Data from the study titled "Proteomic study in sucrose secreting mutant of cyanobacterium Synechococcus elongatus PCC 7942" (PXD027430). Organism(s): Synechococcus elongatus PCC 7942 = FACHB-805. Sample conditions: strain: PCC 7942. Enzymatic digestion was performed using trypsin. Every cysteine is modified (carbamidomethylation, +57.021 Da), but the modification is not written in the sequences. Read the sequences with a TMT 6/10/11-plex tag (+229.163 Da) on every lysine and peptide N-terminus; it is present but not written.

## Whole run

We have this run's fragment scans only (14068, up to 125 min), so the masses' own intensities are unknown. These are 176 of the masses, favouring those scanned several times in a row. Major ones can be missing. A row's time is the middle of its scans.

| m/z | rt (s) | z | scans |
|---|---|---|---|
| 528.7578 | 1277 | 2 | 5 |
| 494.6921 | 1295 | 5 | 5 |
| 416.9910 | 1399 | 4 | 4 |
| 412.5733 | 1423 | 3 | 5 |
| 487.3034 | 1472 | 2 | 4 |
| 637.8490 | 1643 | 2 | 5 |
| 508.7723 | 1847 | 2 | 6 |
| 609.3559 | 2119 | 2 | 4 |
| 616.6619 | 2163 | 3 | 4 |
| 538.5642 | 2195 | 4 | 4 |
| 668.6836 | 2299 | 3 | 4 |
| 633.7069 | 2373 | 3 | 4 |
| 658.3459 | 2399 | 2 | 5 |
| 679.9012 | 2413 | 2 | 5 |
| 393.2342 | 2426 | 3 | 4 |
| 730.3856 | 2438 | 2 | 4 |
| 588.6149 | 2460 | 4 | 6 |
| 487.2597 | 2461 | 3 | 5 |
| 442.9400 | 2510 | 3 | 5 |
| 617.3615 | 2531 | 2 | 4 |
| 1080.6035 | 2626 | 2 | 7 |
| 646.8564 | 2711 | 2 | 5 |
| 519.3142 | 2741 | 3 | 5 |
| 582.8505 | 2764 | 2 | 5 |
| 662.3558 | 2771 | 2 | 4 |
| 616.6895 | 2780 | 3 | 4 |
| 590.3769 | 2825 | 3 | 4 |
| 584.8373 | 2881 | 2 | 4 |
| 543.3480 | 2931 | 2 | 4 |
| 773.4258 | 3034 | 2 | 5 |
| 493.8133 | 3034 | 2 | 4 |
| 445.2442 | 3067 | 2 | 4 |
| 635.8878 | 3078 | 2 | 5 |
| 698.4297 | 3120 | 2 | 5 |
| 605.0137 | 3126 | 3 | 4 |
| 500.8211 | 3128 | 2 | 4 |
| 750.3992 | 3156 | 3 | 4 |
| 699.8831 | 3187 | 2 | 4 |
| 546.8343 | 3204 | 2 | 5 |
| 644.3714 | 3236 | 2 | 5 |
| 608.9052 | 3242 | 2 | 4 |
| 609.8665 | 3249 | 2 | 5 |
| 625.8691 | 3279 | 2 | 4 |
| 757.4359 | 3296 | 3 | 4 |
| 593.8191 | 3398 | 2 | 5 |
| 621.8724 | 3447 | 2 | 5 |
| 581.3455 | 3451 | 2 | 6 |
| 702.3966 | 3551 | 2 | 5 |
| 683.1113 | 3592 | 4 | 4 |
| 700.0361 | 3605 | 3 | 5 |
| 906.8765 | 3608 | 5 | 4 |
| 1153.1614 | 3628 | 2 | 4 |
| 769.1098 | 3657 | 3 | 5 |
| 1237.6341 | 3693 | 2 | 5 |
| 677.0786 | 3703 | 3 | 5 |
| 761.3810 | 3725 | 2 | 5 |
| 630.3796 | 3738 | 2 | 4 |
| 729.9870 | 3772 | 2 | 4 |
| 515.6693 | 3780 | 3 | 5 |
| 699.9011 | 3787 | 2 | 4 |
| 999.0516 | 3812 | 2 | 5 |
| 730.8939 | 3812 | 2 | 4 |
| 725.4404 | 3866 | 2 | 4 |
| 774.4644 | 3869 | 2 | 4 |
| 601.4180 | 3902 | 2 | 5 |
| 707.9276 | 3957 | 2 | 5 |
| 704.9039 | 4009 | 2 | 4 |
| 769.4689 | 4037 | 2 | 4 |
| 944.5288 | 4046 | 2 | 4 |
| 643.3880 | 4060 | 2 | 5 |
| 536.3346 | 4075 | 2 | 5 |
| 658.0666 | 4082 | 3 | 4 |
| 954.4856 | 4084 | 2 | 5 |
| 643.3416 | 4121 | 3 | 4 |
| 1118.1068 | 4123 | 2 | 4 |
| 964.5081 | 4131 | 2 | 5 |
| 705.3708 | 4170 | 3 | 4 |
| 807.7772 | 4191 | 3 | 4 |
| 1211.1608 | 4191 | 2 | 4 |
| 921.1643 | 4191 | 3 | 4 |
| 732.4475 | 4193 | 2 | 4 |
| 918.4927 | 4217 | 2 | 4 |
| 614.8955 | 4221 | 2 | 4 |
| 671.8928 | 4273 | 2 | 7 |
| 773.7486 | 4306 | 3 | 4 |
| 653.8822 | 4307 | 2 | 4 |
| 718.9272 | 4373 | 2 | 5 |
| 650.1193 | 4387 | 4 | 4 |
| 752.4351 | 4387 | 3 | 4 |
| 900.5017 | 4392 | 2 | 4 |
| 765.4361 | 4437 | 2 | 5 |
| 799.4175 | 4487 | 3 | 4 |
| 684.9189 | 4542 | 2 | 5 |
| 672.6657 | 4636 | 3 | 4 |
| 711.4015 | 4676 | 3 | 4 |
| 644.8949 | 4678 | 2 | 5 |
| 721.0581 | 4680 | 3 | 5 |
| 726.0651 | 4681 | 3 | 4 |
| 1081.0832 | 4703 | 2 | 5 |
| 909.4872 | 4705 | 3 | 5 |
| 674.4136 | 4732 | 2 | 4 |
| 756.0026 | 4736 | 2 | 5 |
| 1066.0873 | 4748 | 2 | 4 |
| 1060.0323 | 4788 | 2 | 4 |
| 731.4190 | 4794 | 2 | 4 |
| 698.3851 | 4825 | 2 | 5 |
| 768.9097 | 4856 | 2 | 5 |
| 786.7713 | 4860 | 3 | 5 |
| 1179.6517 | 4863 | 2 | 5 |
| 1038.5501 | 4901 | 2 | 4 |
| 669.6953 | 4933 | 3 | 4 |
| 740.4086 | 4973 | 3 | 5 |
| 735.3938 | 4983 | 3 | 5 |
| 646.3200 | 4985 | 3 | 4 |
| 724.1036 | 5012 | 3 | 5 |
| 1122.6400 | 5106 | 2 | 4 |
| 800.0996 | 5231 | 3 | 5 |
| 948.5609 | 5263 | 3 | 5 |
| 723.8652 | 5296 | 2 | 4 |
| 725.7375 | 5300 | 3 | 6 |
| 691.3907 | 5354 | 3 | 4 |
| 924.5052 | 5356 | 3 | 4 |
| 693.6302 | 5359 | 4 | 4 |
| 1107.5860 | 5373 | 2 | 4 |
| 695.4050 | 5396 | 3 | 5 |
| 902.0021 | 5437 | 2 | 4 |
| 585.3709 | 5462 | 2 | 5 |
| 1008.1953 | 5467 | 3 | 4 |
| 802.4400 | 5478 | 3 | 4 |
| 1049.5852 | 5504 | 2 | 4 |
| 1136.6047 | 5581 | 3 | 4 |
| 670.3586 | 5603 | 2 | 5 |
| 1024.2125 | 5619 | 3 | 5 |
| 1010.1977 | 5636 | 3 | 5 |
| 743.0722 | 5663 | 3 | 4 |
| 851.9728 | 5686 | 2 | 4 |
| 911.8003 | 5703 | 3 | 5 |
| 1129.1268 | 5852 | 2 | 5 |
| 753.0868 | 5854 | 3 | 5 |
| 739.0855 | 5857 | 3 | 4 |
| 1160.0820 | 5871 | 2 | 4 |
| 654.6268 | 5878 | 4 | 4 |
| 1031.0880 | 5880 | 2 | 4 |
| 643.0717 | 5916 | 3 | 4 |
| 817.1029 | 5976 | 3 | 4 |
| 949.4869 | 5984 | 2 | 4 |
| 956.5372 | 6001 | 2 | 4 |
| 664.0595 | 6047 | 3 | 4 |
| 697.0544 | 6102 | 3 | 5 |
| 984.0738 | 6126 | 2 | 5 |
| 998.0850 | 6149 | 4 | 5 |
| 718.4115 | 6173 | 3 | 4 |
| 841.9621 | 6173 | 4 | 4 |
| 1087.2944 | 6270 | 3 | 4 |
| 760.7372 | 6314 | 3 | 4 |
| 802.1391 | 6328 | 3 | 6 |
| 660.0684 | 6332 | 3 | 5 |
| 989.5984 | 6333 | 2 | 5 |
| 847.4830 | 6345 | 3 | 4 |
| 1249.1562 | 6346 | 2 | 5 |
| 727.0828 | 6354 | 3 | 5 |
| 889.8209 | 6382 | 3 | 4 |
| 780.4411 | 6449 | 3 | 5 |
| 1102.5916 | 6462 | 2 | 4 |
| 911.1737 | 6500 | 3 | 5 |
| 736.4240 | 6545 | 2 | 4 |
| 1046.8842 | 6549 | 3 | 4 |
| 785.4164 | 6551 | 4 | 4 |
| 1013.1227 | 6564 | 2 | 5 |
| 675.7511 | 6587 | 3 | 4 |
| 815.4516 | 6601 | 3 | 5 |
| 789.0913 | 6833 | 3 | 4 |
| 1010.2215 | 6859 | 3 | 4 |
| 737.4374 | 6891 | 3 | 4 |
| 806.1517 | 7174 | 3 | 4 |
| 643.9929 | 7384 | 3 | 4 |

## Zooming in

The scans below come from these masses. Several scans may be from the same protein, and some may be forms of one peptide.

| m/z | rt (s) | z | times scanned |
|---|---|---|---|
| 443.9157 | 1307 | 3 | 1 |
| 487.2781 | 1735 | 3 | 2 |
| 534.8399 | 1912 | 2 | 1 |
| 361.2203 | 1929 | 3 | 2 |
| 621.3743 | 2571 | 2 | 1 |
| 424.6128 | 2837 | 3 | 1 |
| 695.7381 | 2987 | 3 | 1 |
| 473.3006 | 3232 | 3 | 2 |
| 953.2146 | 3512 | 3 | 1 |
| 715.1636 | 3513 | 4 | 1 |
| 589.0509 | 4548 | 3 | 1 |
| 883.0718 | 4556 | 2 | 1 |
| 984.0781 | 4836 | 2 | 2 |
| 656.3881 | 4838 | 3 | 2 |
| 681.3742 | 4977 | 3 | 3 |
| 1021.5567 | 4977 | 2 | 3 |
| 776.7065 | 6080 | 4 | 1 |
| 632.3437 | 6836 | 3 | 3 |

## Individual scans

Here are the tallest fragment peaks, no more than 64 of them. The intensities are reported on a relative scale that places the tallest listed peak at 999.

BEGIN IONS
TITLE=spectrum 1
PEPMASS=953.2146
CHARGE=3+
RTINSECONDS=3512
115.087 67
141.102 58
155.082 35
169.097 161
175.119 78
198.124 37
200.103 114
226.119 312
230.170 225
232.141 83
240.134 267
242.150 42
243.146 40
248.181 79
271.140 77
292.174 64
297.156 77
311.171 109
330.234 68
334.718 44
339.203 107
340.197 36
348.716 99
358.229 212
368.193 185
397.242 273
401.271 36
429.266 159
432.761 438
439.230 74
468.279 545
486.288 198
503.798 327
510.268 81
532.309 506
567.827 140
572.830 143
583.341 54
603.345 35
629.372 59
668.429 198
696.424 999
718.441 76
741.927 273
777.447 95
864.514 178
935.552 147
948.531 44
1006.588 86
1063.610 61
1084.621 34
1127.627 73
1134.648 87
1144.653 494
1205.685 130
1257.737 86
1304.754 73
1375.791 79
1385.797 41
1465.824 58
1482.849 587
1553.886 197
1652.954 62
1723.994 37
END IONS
Fragment assignments:
175.119	y1 +R
232.141	y2 +G
718.441	y4 +KE
948.531	y6 +TE
1144.653	y8 +PV
572.830	y8^2
1257.737	y9 +L
629.372	y9^2
1385.797	y10 +Q
1482.849	y11 +P
741.927	y11^2
1553.886	y12 +A
777.447	y12^2
1652.954	y13 +V
1723.994	y14 +A
358.229	b1 +Q
429.266	b2 +A
486.288	b3 +G
583.341	b4 +P
696.424	b5 +L
864.514	b7 +PA
935.552	b8 +A
1006.588	b9 +A
1063.610	b10 +G
1134.648	b11 +A
1205.685	b12 +A
1304.754	b13 +V
1375.791	b14 +A
1127.627	y8-NH3
1465.824	y11-NH3
468.279	b3-H2O
330.234	a1
401.271	a2
668.429	a5
141.102	int PA-CO
155.082	int GP
169.097	int PA
198.124	int PQ-CO
200.103	int AAG
226.119	int PQ
240.134	int PAA
242.150	int QL
271.140	int AAAG
297.156	int APQ
311.171	int PAAA
339.203	int PQL
368.193	int PAAAG
439.230	int PAAAGA
230.170	cleaved tag
Possible sequences:
  QAGPLPAAAGAAVAPQLPVTEKEGR (confident, 99%)
From: NAD(P)H-quinone oxidoreductase subunit K (ndhK, Q31P08)

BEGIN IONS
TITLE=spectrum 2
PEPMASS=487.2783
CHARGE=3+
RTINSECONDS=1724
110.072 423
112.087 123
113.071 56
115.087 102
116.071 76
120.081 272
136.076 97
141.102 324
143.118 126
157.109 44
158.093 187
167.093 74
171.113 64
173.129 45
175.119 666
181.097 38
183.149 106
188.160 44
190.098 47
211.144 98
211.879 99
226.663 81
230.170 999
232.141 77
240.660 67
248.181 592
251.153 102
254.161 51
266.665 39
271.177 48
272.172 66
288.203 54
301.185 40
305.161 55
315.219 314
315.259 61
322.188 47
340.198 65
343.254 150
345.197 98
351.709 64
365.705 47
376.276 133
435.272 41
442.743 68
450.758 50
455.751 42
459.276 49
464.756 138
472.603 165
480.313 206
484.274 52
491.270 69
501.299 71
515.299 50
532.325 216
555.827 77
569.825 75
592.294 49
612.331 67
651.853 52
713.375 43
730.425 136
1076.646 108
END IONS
Fragment assignments:
175.119	y1 +R
322.188	y2 +F
435.272	y3 +L
532.325	y4 +P
266.665	y4^2
730.425	y6 +PT
345.197	b1 +D
501.299	b2 +R
251.153	b2^2
365.705	b4^2 +QT
464.756	b6^2 +PT
569.825	b8^2 +PL
157.109	y1-H2O
158.093	y1-NH3
305.161	y2-NH3
515.299	y4-NH3
484.274	b2-NH3
612.331	b3-NH3
713.375	b4-NH3
455.751	b6-H2O^2
112.087	imm. R-NH3
120.081	imm. F
230.170	cleaved tag
Possible sequences:
  DRQTPTPLFR (confident, 99%)
From: Uracil phosphoribosyltransferase (upp, Q31MH4)

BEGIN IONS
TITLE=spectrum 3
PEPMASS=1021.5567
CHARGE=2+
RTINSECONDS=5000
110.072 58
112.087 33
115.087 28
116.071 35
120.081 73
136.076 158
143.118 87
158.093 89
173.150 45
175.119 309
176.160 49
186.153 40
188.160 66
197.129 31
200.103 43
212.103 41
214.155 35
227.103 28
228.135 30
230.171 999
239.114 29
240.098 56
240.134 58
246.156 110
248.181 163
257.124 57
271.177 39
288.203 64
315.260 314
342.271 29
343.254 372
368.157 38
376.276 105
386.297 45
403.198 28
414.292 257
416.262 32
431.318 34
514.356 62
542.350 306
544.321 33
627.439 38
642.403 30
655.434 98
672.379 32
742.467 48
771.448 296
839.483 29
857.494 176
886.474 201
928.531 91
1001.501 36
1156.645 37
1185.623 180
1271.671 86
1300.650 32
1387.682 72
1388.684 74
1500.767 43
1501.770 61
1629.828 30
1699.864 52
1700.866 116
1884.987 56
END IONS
Fragment assignments:
175.119	y1 +R
288.203	y2 +L
416.262	y3 +Q
544.321	y4 +Q
672.379	y5 +Q
771.448	y6 +V
886.474	y7 +D
1001.501	y8 +D
1185.623	y10 +AI
1300.650	y11 +D
1387.682	y12 +S
1500.767	y13 +L
1699.864	y15 +AQ
343.254	b1 +I
414.292	b2 +A
542.350	b3 +Q
655.434	b4 +L
742.467	b5 +S
857.494	b6 +D
928.531	b7 +A
1156.645	b9 +ID
1271.671	b10 +D
158.093	y1-NH3
271.177	y2-NH3
839.483	b6-H2O
315.260	a1
386.297	a2
514.356	a3
627.439	a4
200.103	int AQ
228.135	int VQ
257.124	int QQ
112.087	imm. R-NH3
230.171	cleaved tag
1388.684	y12 13C
1501.770	y13 13C
Possible sequences:
  IAQLSDAIDDVQQQLR (confident, 99%)
From: Gas vesicle protein (Synpcc7942_1253, Q31NT6)

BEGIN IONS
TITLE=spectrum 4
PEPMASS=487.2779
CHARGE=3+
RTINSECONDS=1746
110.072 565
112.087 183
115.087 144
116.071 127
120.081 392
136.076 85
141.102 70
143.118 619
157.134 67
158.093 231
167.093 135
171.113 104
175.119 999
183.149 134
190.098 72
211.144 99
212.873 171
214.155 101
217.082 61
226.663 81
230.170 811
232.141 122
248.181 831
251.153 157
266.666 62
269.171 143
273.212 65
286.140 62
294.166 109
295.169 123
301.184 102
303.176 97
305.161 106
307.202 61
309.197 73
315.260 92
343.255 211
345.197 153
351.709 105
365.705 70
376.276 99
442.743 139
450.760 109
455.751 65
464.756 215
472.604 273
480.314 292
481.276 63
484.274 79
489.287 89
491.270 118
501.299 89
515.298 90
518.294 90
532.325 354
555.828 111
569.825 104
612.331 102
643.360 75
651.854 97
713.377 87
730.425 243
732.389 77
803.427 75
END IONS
Same precursor as scan 2 and at about the same time. The peaks in common include that scan's b2^2, b4^2, b6^2, b8^2, y1, y4, y4^2 and y6.
Fragment assignments:
175.119	y1 +R
532.325	y4 +PLF
266.666	y4^2
730.425	y6 +PT
345.197	b1 +D
501.299	b2 +R
251.153	b2^2
365.705	b4^2 +QT
464.756	b6^2 +PT
569.825	b8^2 +PL
643.360	b9^2 +F
158.093	y1-NH3
305.161	y2-NH3
515.298	y4-NH3
484.274	b2-NH3
612.331	b3-NH3
713.377	b4-NH3
455.751	b6-H2O^2
481.276	prec-H2O^3
112.087	imm. R-NH3
120.081	imm. F
230.170	cleaved tag
Possible sequences:
  DRQTPTPLFR (confident, 99%)
From: Uracil phosphoribosyltransferase (upp, Q31MH4)

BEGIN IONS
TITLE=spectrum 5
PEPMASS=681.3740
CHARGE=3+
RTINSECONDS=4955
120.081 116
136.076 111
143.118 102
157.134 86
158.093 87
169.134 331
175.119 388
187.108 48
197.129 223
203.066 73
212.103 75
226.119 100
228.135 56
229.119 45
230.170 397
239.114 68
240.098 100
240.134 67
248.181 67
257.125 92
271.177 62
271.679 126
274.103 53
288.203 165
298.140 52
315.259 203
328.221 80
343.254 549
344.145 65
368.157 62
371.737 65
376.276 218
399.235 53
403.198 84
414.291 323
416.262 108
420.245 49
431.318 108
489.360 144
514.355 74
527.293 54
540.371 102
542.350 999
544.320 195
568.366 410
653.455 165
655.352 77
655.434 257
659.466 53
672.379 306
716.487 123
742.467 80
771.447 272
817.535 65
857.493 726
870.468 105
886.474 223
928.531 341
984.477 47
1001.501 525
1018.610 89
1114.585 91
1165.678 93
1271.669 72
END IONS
The same neutral mass as scan 3, at another charge. The peaks in common include that scan's y1, y2, y3, y4, y5, y6, y7 and y8.
Fragment assignments:
175.119	y1 +R
288.203	y2 +L
416.262	y3 +Q
544.320	y4 +Q
672.379	y5 +Q
771.447	y6 +V
886.474	y7 +D
1001.501	y8 +D
1114.585	y9 +I
343.254	b1 +I
414.291	b2 +A
542.350	b3 +Q
655.434	b4 +L
742.467	b5 +S
857.493	b6 +D
928.531	b7 +A
1271.669	b10 +IDD
158.093	y1-NH3
271.177	y2-NH3
399.235	y3-NH3
527.293	y4-NH3
655.352	y5-NH3
984.477	y8-NH3
315.259	a1
514.355	a3
203.066	int SD
228.135	int VQ
229.119	int ID
257.125	int QQ
274.103	int SDA
344.145	int IDD
230.170	cleaved tag
Possible sequences:
  IAQLSDAIDDVQQQLR (confident, 99%)
From: Gas vesicle protein (Synpcc7942_1253, Q31NT6)

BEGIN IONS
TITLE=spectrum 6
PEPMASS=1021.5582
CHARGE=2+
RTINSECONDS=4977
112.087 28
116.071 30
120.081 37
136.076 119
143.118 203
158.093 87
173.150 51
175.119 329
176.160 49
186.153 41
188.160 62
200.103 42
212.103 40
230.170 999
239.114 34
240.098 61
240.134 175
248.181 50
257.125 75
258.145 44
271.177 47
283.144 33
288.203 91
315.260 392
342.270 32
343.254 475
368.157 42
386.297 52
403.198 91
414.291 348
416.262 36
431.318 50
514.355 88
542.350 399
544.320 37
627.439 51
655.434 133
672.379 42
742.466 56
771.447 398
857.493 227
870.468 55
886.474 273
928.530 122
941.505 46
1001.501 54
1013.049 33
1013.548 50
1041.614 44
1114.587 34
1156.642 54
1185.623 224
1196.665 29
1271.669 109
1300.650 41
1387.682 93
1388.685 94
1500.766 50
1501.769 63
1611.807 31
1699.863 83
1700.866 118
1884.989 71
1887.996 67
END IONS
Same neutral mass as scan 5, in a different charge state and at about the same time. Shared peaks include scan 5's y2, y3, y4, y5, y6, y7, y8 and y9.
Fragment assignments:
175.119	y1 +R
288.203	y2 +L
416.262	y3 +Q
544.320	y4 +Q
672.379	y5 +Q
771.447	y6 +V
886.474	y7 +D
1001.501	y8 +D
1114.587	y9 +I
1185.623	y10 +A
1300.650	y11 +D
1387.682	y12 +S
1500.766	y13 +L
1699.863	y15 +AQ
343.254	b1 +I
414.291	b2 +A
542.350	b3 +Q
655.434	b4 +L
742.466	b5 +S
857.493	b6 +D
928.530	b7 +A
1041.614	b8 +I
1156.642	b9 +D
1271.669	b10 +D
158.093	y1-NH3
271.177	y2-NH3
1611.807	y14-NH3
315.260	a1
386.297	a2
514.355	a3
627.439	a4
1013.049	prec-NH3^2
200.103	int AQ
257.125	int QQ
112.087	imm. R-NH3
230.170	cleaved tag
1013.548	prec-NH3^2 13C
1388.685	y12 13C
1501.769	y13 13C
1700.866	y15 13C
Possible sequences:
  IAQLSDAIDDVQQQLR (confident, 99%)
From: Gas vesicle protein (Synpcc7942_1253, Q31NT6)

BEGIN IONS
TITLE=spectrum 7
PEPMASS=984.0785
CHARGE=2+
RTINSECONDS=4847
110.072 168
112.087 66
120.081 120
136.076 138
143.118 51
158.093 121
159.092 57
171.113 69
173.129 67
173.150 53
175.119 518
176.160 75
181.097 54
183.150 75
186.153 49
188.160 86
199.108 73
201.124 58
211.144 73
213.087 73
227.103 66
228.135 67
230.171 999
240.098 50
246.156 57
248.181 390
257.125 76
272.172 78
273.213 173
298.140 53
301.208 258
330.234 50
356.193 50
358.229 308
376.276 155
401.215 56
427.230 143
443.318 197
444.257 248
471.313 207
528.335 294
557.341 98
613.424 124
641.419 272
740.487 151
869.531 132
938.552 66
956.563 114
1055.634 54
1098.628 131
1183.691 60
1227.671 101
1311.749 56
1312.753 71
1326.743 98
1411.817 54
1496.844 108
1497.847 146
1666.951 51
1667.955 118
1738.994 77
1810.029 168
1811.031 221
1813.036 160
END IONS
Fragment assignments:
175.119	y1 +R
246.156	y2 +A
444.257	y4 +PT
557.341	y5 +L
1098.628	y10
1227.671	y11 +E
1326.743	y12 +V
1496.844	y14 +GL
1666.951	y16 +GL
301.208	b1 +A
358.229	b2 +G
471.313	b3 +L
528.335	b4 +G
641.419	b5 +L
740.487	b6 +V
869.531	b7 +E
956.563	b8 +S
1055.634	b9 +V
1183.691	b10 +Q
1311.749	b11 +Q
158.093	y1-NH3
427.230	y4-NH3
938.552	b8-H2O
273.213	a1
330.234	a2
443.318	a3
613.424	a5
143.118	int GL-CO
171.113	int GL
181.097	int PT-H2O
183.150	int LP-CO
199.108	int PT
211.144	int LP
228.135	int VQ
257.125	int QQ
356.193	int VQQ
112.087	imm. R-NH3
230.171	cleaved tag
1312.753	b11 13C
1497.847	y14 13C
Possible sequences:
  AGLGLVESVQQVLPTAR (confident, 99%)
From: Uracil phosphoribosyltransferase (upp, Q31MH4)

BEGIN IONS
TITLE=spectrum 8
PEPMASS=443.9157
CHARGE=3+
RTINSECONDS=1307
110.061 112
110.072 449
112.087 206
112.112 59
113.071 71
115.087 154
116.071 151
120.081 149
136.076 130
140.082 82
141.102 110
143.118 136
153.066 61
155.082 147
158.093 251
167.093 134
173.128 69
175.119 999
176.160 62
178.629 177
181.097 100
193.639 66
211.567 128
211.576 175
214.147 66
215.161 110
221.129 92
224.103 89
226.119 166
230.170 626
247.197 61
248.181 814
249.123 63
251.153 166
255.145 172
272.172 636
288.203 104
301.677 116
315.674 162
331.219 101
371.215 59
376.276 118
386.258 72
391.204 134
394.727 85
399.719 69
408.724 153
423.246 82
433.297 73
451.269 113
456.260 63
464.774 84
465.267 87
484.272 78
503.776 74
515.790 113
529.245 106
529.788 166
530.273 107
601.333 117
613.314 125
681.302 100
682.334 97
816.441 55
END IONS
Fragment assignments:
175.119	y1 +R
272.172	y2 +P
601.333	y5 +SLE
193.639	b1^2 +R
251.153	b2^2 +D
315.674	b3^2 +E
816.441	b5 +VS
408.724	b5^2
465.267	b6^2 +L
529.788	b7^2 +E
158.093	y1-NH3
255.145	y2-NH3
484.272	b2-NH3
613.314	b3-NH3
399.719	b5-H2O^2
456.260	b6-H2O^2
112.087	imm. R-NH3
230.170	cleaved tag
Possible sequences:
  RDEVSLEPR (confident, 99%)
From: Uracil phosphoribosyltransferase (upp, Q31MH4)

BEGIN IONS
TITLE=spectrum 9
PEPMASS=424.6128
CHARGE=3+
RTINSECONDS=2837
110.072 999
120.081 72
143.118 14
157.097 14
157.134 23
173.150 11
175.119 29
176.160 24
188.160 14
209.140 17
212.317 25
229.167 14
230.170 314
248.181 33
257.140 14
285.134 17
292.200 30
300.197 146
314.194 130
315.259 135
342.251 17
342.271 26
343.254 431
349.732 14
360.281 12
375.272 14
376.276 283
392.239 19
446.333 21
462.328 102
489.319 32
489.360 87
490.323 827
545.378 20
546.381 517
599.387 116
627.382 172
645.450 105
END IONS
Fragment assignments:
376.276	y1 +K
489.360	y2 +L
546.381	y3 +G
645.450	y4 +V
343.254	b1 +I
490.323	b2 +F
627.382	b3 +H
314.194	b3^2
392.239	b5^2 +VG
315.259	a1
462.328	a2
599.387	a3
157.097	int VG
257.140	int FH-CO
285.134	int FH
110.072	imm. H
120.081	imm. F
230.170	cleaved tag
Possible sequences:
  IFHVGLK (confident, 99%)
From: Uracil phosphoribosyltransferase (upp, Q31MH4)

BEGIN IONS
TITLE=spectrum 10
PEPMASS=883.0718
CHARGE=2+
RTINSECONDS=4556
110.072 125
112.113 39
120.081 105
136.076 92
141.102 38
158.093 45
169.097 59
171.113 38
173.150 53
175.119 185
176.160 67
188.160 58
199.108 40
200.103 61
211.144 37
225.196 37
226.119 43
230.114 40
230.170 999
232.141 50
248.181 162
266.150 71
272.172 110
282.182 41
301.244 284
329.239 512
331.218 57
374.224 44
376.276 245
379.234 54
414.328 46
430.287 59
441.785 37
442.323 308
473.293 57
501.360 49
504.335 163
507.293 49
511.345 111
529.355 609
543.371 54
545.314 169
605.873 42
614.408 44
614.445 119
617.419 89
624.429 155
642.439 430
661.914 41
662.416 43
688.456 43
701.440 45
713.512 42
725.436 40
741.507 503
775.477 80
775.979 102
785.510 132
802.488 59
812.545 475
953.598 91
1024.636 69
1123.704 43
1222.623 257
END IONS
Fragment assignments:
376.276	y1 +K
504.335	y2 +Q
617.419	y3 +L
688.456	y4 +A
785.510	y5 +P
441.785	y6^2 +P
953.598	y7 +A
1024.636	y8 +A
1123.704	y9 +V
662.416	y11^2 +SI
329.239	b1 +V
442.323	b2 +L
529.355	b3 +S
642.439	b4 +I
741.507	b5 +V
812.545	b6 +A
511.345	b3-H2O
624.429	b4-H2O
301.244	a1
414.328	a2
501.360	a3
614.445	a4
713.512	a5
141.102	int AP-CO
169.097	int AP
171.113	int VA
266.150	int APP
282.182	int PAL
379.234	int PPAL
507.293	int PPALQ
230.170	cleaved tag
Possible sequences:
  VLSIVAAPPALQK (confident, 99%)
From: Uracil phosphoribosyltransferase (upp, Q31MH4)
Probably mixed in: SLLASTPTQVLQPQHAALDLAITGLQTDSRR, 4+, precursor 883.49. Ions: y1 175.119, y2 331.218, b2 430.287, b3 543.371, b4 614.408, b5 701.440, b6 802.488

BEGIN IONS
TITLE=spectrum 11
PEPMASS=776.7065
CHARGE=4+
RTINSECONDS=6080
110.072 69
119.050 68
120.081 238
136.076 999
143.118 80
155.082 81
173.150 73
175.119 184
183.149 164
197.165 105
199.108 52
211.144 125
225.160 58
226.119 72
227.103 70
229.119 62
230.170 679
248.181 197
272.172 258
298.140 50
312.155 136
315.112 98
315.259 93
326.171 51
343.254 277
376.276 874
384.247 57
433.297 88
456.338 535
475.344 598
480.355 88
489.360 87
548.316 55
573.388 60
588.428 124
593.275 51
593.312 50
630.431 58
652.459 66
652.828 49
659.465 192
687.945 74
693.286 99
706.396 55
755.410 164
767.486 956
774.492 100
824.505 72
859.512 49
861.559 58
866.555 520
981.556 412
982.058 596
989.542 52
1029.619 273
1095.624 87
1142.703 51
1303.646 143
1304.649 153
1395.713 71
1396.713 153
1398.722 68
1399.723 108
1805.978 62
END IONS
Fragment assignments:
376.276	y1 +K
475.344	y2 +V
588.428	y3 +I
659.465	y4 +A
774.492	y5 +D
824.505	y13^2
981.556	y16^2 +PGC
343.254	b1 +L
456.338	b2 +L
652.459	b4 +PV
767.486	b5 +D
866.555	b6 +V
1029.619	b7 +Y
1142.703	b8 +I
315.259	a1
155.082	int PG
183.149	int LP-CO
199.108	int PE-CO
211.144	int LP
227.103	int PE
229.119	int ID
298.140	int PEA
312.155	int PVD
315.112	int PGC
136.076	imm. Y
230.170	cleaved tag
982.058	y16^2 13C
Possible sequences:
  LLPVDVYIPGCPPRPEAIIDAIVK (confident, 99%)
From: NAD(P)H-quinone oxidoreductase subunit K (ndhK, Q31P08)

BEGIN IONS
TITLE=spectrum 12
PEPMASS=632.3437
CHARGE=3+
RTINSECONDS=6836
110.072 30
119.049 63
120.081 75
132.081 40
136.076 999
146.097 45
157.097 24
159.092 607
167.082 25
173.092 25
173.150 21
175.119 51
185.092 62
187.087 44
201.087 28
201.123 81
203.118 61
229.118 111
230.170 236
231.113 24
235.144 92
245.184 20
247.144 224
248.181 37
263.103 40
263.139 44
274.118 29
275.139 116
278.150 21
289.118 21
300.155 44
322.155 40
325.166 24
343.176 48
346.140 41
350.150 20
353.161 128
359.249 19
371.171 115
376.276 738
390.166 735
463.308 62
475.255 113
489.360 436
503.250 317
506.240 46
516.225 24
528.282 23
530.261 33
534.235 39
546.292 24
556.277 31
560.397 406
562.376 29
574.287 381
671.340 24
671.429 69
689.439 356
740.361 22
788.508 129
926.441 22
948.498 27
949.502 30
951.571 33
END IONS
Fragment assignments:
376.276	y1 +K
489.360	y2 +I
245.184	y2^2
689.439	y4 +AE
788.508	y5 +V
359.249	y1-NH3
671.429	y4-H2O
300.155	int VAE
230.170	cleaved tag
Possible sequences:
  DLNM(ox)DCIVAEIK (fairly confident, 85%)
  DLNM(ox)DCIVEAIK (doubtful, 5%)

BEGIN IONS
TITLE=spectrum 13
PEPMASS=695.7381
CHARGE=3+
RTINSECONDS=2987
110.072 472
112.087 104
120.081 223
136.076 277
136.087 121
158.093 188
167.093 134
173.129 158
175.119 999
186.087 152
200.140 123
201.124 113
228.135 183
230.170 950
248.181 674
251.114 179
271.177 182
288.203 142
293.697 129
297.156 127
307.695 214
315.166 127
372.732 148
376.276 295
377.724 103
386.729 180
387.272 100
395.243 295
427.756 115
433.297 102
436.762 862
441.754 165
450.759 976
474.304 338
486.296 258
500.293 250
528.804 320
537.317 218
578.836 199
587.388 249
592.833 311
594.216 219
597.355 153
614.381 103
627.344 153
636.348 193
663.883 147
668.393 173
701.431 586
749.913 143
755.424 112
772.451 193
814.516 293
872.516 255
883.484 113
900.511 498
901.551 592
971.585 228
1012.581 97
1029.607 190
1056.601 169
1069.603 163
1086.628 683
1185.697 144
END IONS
Fragment assignments:
175.119	y1 +R
288.203	y2 +I
387.272	y3 +V
474.304	y4 +S
587.388	y5 +L
701.431	y6 +N
814.516	y7 +L
901.551	y8 +S
1029.607	y9 +Q
1086.628	y10 +G
1185.697	y11 +V
614.381	b3 +RVE
307.695	b3^2
772.451	b5 +AS
386.729	b5^2
900.511	b6 +Q
450.759	b6^2
500.293	b7^2 +V
1056.601	b8 +G
528.804	b8^2
592.833	b9^2 +Q
636.348	b10^2 +S
749.913	b12^2 +LN
158.093	y1-NH3
271.177	y2-NH3
1012.581	y9-NH3
1069.603	y10-NH3
597.355	b3-NH3
668.393	b4-NH3
755.424	b5-NH3
377.724	b5-H2O^2
883.484	b6-NH3
441.754	b6-H2O^2
627.344	b10-H2O^2
872.516	a6
173.129	int SL-CO
186.087	int GQ
200.140	int QV-CO
201.124	int SL
228.135	int QV
297.156	int SQV-H2O
315.166	int SQV
112.087	imm. R-NH3
230.170	cleaved tag
Possible sequences:
  RVEASQVGQSLNLSVIR (confident, 99%)
From: Uncharacterized serine protease syc0938_d (syc0938_d, P05676)

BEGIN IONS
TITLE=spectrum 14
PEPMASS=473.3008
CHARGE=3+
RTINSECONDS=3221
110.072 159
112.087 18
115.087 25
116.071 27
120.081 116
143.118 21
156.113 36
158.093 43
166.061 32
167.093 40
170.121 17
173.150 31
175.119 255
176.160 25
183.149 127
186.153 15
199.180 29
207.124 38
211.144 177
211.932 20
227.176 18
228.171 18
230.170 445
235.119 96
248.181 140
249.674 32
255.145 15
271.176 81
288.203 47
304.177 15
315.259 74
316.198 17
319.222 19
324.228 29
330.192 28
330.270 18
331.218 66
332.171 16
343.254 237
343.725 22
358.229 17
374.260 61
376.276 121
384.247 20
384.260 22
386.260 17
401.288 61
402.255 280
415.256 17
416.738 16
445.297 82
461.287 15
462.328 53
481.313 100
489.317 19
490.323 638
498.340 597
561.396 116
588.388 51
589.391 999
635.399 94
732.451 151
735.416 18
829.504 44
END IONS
Fragment assignments:
175.119	y1 +R
288.203	y2 +I
401.288	y3 +L
498.340	y4 +P
249.674	y4^2
635.399	y5 +H
732.451	y6 +P
829.504	y7 +P
415.256	y7^2
343.254	b1 +I
490.323	b2 +F
589.391	b3 +V
158.093	y1-NH3
271.176	y2-NH3
384.260	y3-NH3
481.313	y4-NH3
315.259	a1
462.328	a2
561.396	a3
183.149	int PL-CO
199.180	int LI-CO
207.124	int PH-CO
211.144	int PL
227.176	int LI
235.119	int PH
324.228	int PLI
332.171	int PPH
461.287	int HPLI
110.072	imm. H
112.087	imm. R-NH3
120.081	imm. F
230.170	cleaved tag
Possible sequences:
  IFVPPHPLIR (confident, 99%)
From: Uracil phosphoribosyltransferase (upp, Q31MH4)

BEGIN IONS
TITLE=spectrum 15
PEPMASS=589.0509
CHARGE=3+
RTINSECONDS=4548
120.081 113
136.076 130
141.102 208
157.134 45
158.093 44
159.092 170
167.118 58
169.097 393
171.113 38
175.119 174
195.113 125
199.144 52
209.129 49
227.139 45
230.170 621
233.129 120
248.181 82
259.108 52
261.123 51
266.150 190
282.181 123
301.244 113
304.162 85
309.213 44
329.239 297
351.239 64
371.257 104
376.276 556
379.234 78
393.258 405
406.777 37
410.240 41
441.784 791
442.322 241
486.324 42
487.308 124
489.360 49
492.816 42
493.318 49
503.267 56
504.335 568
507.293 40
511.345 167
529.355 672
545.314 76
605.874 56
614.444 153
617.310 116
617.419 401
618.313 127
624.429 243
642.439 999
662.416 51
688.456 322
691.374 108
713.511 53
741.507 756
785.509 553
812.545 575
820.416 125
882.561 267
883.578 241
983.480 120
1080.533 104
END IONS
The same neutral mass as scan 10, in a different charge state and at about the same time. Recurring here: that scan's b6, y1, y2, y3, y4, y5, y6^2 and y11^2.
Fragment assignments:
376.276	y1 +K
504.335	y2 +Q
617.419	y3 +L
309.213	y3^2
688.456	y4 +A
785.509	y5 +P
393.258	y5^2
882.561	y6 +P
441.784	y6^2
662.416	y11^2
329.239	b1 +V
442.322	b2 +L
529.355	b3 +S
642.439	b4 +I
741.507	b5 +V
812.545	b6 +A
883.578	b7 +A
486.324	y2-H2O
487.308	y2-NH3
511.345	b3-H2O
624.429	b4-H2O
301.244	a1
614.444	a4
713.511	a5
141.102	int AP-CO
167.118	int PP-CO
169.097	int AP
171.113	int VA
195.113	int PP
266.150	int APP
282.181	int PAL
379.234	int PPAL
410.240	int PALQ
507.293	int PPALQ
230.170	cleaved tag
Possible sequences:
  VLSIVAAPPALQK (confident, 99%)
From: Uracil phosphoribosyltransferase (upp, Q31MH4)

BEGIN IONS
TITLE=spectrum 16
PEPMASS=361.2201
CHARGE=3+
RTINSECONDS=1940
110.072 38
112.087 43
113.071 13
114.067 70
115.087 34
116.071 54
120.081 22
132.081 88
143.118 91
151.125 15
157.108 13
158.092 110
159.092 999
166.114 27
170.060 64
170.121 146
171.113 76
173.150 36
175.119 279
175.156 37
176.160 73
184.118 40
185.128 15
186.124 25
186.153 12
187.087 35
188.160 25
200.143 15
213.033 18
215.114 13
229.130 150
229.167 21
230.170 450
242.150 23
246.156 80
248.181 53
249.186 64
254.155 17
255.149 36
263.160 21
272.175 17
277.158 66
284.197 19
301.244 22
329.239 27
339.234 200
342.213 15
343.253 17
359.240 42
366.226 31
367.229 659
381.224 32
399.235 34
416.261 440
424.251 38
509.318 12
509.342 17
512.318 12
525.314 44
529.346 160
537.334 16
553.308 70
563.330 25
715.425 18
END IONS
Fragment assignments:
175.119	y1 +R
246.156	y2 +A
359.240	y3 +I
416.261	y4 +G
529.346	y5 +L
715.425	y6 +W
367.229	b1 +H
184.118	b1^2
553.308	b2 +W
277.158	b2^2
157.108	y1-H2O
158.092	y1-NH3
229.130	y2-NH3
342.213	y3-NH3
399.235	y4-NH3
512.318	y5-NH3
339.234	a1
525.314	a2
143.118	int LG-CO
171.113	int LG
185.128	int IA
242.150	int GIA
284.197	int LGI
110.072	imm. H
112.087	imm. R-NH3
159.092	imm. W
230.170	cleaved tag
Possible sequences:
  HWLGIAR (confident, 99%)
From: Uracil phosphoribosyltransferase (upp, Q31MH4)

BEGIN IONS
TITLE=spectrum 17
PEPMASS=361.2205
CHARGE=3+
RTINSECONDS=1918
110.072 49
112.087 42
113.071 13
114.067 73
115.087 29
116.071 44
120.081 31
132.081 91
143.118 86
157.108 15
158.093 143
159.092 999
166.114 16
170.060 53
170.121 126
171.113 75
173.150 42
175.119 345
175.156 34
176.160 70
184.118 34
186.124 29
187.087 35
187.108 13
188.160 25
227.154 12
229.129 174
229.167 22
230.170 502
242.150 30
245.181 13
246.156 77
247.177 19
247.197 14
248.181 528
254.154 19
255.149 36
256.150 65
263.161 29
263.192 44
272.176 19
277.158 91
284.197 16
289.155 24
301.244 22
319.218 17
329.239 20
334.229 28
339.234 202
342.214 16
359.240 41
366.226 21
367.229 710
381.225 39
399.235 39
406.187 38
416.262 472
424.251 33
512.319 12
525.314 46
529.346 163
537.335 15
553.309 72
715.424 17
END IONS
Same precursor as scan 16 and at about the same time. Shared peaks include scan 16's b2, b2^2, y1, y2, y3, y4, y5 and y6.
Fragment assignments:
175.119	y1 +R
246.156	y2 +A
359.240	y3 +I
416.262	y4 +G
529.346	y5 +L
715.424	y6 +W
367.229	b1 +H
184.118	b1^2
553.309	b2 +W
277.158	b2^2
157.108	y1-H2O
158.093	y1-NH3
229.129	y2-NH3
342.214	y3-NH3
399.235	y4-NH3
512.319	y5-NH3
339.234	a1
525.314	a2
143.118	int LG-CO
171.113	int LG
242.150	int GIA
284.197	int LGI
110.072	imm. H
112.087	imm. R-NH3
159.092	imm. W
230.170	cleaved tag
Possible sequences:
  HWLGIAR (confident, 99%)
From: Uracil phosphoribosyltransferase (upp, Q31MH4)

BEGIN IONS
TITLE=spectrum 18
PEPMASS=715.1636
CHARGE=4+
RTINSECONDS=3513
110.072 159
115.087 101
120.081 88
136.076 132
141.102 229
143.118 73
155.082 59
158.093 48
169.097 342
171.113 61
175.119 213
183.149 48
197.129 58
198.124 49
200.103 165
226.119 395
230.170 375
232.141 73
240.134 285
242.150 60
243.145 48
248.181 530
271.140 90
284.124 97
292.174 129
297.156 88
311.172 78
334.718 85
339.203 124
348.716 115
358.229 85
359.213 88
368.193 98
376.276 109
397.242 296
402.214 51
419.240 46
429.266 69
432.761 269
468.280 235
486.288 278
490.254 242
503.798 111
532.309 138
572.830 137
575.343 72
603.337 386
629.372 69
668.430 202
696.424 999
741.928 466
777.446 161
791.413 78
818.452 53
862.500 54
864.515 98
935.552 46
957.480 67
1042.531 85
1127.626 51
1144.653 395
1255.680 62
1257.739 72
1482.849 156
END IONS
Same neutral mass as scan 1, at another charge and at about the same time. Shared peaks include scan 1's y2, y8, y8^2, y9, y9^2, y11, y11^2 and y12^2.
Fragment assignments:
175.119	y1 +R
232.141	y2 +G
1144.653	y8
572.830	y8^2
1257.739	y9 +L
629.372	y9^2
1482.849	y11 +PQ
741.928	y11^2
777.446	y12^2 +A
862.500	y14^2 +AV
358.229	b1 +Q
429.266	b2 +A
486.288	b3 +G
696.424	b5 +PL
864.515	b7 +PA
935.552	b8 +A
158.093	y1-NH3
1127.626	y8-NH3
468.280	b3-H2O
668.430	a5
200.103	int AAG
226.119	int AGP
240.134	int PAA
242.150	int AAV
271.140	int AAAG
297.156	int APQ
311.172	int PAAA
339.203	int PQL
368.193	int PAAAG
230.170	cleaved tag
Possible sequences:
  QAGPLPAAAGAAVAPQLPVTEKEGR (confident, 99%)
From: NAD(P)H-quinone oxidoreductase subunit K (ndhK, Q31P08)

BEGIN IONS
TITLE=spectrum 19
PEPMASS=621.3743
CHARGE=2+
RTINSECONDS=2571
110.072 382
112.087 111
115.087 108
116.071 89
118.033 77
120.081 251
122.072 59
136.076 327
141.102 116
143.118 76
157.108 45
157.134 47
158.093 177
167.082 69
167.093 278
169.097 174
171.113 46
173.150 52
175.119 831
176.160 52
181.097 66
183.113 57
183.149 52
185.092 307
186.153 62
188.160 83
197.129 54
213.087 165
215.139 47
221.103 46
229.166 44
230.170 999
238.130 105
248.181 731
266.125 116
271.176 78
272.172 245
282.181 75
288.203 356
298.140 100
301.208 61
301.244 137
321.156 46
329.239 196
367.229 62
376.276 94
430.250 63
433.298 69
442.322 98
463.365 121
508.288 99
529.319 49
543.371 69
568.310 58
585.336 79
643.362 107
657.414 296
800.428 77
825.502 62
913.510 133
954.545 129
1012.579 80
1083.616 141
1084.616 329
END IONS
Fragment assignments:
175.119	y1 +R
288.203	y2 +I
585.336	y5 +PAE
800.428	y7 +TN
913.510	y8 +L
329.239	b1 +V
442.322	b2 +L
543.371	b3 +T
657.414	b4 +N
825.502	b6 +PA
954.545	b7 +E
157.108	y1-H2O
158.093	y1-NH3
271.176	y2-NH3
568.310	y5-NH3
301.244	a1
298.140	int PAE
112.087	imm. R-NH3
230.170	cleaved tag
Possible sequences:
  VLTNPAEIR (confident, 99%)
From: NAD(P)H-quinone oxidoreductase subunit K (ndhK, Q31P08)

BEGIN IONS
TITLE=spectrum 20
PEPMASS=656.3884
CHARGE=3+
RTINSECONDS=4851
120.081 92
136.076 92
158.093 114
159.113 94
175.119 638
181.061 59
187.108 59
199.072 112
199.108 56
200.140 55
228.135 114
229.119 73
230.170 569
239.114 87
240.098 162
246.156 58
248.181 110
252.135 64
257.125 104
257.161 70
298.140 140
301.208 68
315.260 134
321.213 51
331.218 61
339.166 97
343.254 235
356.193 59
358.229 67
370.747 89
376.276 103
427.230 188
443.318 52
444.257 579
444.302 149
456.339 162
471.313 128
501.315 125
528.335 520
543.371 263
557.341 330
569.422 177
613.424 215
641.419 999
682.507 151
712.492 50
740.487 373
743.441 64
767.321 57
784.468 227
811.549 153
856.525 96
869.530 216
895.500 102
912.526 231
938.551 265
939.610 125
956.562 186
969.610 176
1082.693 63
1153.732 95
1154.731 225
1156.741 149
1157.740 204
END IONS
The same neutral mass as scan 7, at another charge and at about the same time. The peaks in common include scan 7's b5, b6, b7, b8, y1, y2, y4 and y5.
Fragment assignments:
175.119	y1 +R
246.156	y2 +A
444.257	y4 +PT
557.341	y5 +L
784.468	y7 +QV
912.526	y8 +Q
301.208	b1 +A
358.229	b2 +G
471.313	b3 +L
528.335	b4 +G
641.419	b5 +L
740.487	b6 +V
869.530	b7 +E
956.562	b8 +S
158.093	y1-NH3
427.230	y4-NH3
895.500	y8-NH3
938.551	b8-H2O
443.318	a3
613.424	a5
712.492	a6
159.113	int SV-CO
187.108	int SV
199.108	int PT
200.140	int VQ-CO
228.135	int VQ
229.119	int VE
257.125	int QQ
356.193	int VQQ
230.170	cleaved tag
Possible sequences:
  AGLGLVESVQQVLPTAR (confident, 99%)
From: Uracil phosphoribosyltransferase (upp, Q31MH4)
Probably mixed in: LLLLEQVVR, 2+, precursor 656.43. Ions: b2 456.339, y4 501.315, b3 569.422, b4 682.507, y6 743.441, b5 811.549, y7 856.525, b6 939.610, y8 969.610

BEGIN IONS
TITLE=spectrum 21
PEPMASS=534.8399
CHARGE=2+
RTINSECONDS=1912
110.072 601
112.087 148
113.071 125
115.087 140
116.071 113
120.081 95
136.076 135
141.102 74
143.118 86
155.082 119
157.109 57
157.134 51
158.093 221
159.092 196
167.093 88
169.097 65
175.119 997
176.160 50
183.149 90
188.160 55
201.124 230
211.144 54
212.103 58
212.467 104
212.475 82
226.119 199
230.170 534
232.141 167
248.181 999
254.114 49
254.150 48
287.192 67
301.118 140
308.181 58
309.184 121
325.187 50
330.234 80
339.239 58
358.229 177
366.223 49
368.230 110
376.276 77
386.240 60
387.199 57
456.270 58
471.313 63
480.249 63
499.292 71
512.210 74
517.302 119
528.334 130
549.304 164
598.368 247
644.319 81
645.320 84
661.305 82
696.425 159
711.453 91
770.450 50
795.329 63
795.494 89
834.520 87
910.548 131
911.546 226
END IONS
Fragment assignments:
175.119	y1 +R
598.368	y6
711.453	y7 +I
358.229	b1 +Q
471.313	b2 +I
528.334	b3 +G
696.425	b5 +PA
795.494	b6 +V
157.109	y1-H2O
158.093	y1-NH3
330.234	a1
226.119	int GPA
325.187	int GPAV
112.087	imm. R-NH3
230.170	cleaved tag
Possible sequences:
  QIGPAVVR (confident, 99%)
From: Uncharacterized serine protease syc0938_d (syc0938_d, P05676)

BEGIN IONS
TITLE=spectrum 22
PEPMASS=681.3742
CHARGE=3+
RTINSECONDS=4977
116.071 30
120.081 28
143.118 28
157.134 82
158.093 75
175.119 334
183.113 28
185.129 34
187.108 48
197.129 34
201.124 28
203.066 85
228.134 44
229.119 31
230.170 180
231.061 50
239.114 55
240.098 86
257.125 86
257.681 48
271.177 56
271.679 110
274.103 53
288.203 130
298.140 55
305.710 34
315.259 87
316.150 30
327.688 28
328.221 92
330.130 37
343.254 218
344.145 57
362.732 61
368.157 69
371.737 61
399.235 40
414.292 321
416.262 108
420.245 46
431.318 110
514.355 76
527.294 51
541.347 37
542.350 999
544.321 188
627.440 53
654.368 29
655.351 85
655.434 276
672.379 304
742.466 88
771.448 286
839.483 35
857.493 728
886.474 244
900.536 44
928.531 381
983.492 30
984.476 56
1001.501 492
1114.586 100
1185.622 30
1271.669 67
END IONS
Same precursor as scan 5 and at about the same time. The peaks in common include scan 5's y2, y3, y4, y5, y6, y7, y8 and y9.
Fragment assignments:
175.119	y1 +R
288.203	y2 +L
416.262	y3 +Q
544.321	y4 +Q
672.379	y5 +Q
771.448	y6 +V
886.474	y7 +D
1001.501	y8 +D
1114.586	y9 +I
1185.622	y10 +A
343.254	b1 +I
414.292	b2 +A
542.350	b3 +Q
655.434	b4 +L
742.466	b5 +S
857.493	b6 +D
928.531	b7 +A
1271.669	b10 +IDD
158.093	y1-NH3
271.177	y2-NH3
399.235	y3-NH3
527.294	y4-NH3
655.351	y5-NH3
983.492	y8-H2O
984.476	y8-NH3
839.483	b6-H2O
315.259	a1
514.355	a3
627.440	a4
900.536	a7
157.134	int AI-CO
183.113	int LS-H2O
185.129	int AI
201.124	int LS
203.066	int SD
228.134	int VQ
229.119	int ID
231.061	int DD
257.125	int QQ
274.103	int SDA
298.140	int LSD-H2O
316.150	int LSD
330.130	int DDV
344.145	int IDD
230.170	cleaved tag
Possible sequences:
  IAQLSDAIDDVQQQLR (confident, 99%)
From: Gas vesicle protein (Synpcc7942_1253, Q31NT6)

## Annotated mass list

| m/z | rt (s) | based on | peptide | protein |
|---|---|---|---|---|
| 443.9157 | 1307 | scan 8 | RDEVSLEPR | upp |
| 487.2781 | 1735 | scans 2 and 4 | DRQTPTPLFR | upp |
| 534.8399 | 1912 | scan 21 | QIGPAVVR | syc0938_d |
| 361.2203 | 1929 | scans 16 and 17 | HWLGIAR | upp |
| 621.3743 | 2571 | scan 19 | VLTNPAEIR | ndhK |
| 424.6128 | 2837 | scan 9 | IFHVGLK | upp |
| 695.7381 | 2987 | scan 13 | RVEASQVGQSLNLSVIR | syc0938_d |
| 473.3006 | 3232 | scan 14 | IFVPPHPLIR | upp |
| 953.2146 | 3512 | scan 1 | QAGPLPAAAGAAVAPQLPVTEKEGR | ndhK |
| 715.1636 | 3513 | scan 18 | QAGPLPAAAGAAVAPQLPVTEKEGR | ndhK |
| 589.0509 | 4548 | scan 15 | VLSIVAAPPALQK | upp |
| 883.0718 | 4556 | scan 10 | VLSIVAAPPALQK | upp |
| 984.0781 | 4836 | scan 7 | AGLGLVESVQQVLPTAR | upp |
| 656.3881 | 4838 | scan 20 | AGLGLVESVQQVLPTAR | upp |
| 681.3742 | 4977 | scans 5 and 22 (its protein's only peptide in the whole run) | IAQLSDAIDDVQQQLR | Gas vesicle protein (Q31NT6) (rests on one peptide) |
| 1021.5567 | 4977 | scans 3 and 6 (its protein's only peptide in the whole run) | IAQLSDAIDDVQQQLR | Gas vesicle protein (Q31NT6) (rests on one peptide) |
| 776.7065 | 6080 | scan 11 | LLPVDVYIPGCPPRPEAIIDAIVK | ndhK |
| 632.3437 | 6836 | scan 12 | DLNM(ox)DCIVAEIK | - |

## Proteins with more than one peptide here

- Scans 1, 11, 18 and 19: 3 peptides of NAD(P)H-quinone oxidoreductase subunit K (ndhK, Q31P08). These scans cover residues 2-10, 138-161 and 208-232 of its 235 residues.
- Scans 2, 4, 7, 8, 9, 10, 14, 15, 16, 17 and 20: 7 peptides of Uracil phosphoribosyltransferase (upp, Q31MH4). These scans cover residues 7-33, 85-117 and 165-177 of its 217 residues.
- Scans 13 and 21: 2 peptides of Uncharacterized serine protease syc0938_d (syc0938_d, P05676). These scans cover residues 73-80 and 373-389 of its 406 residues.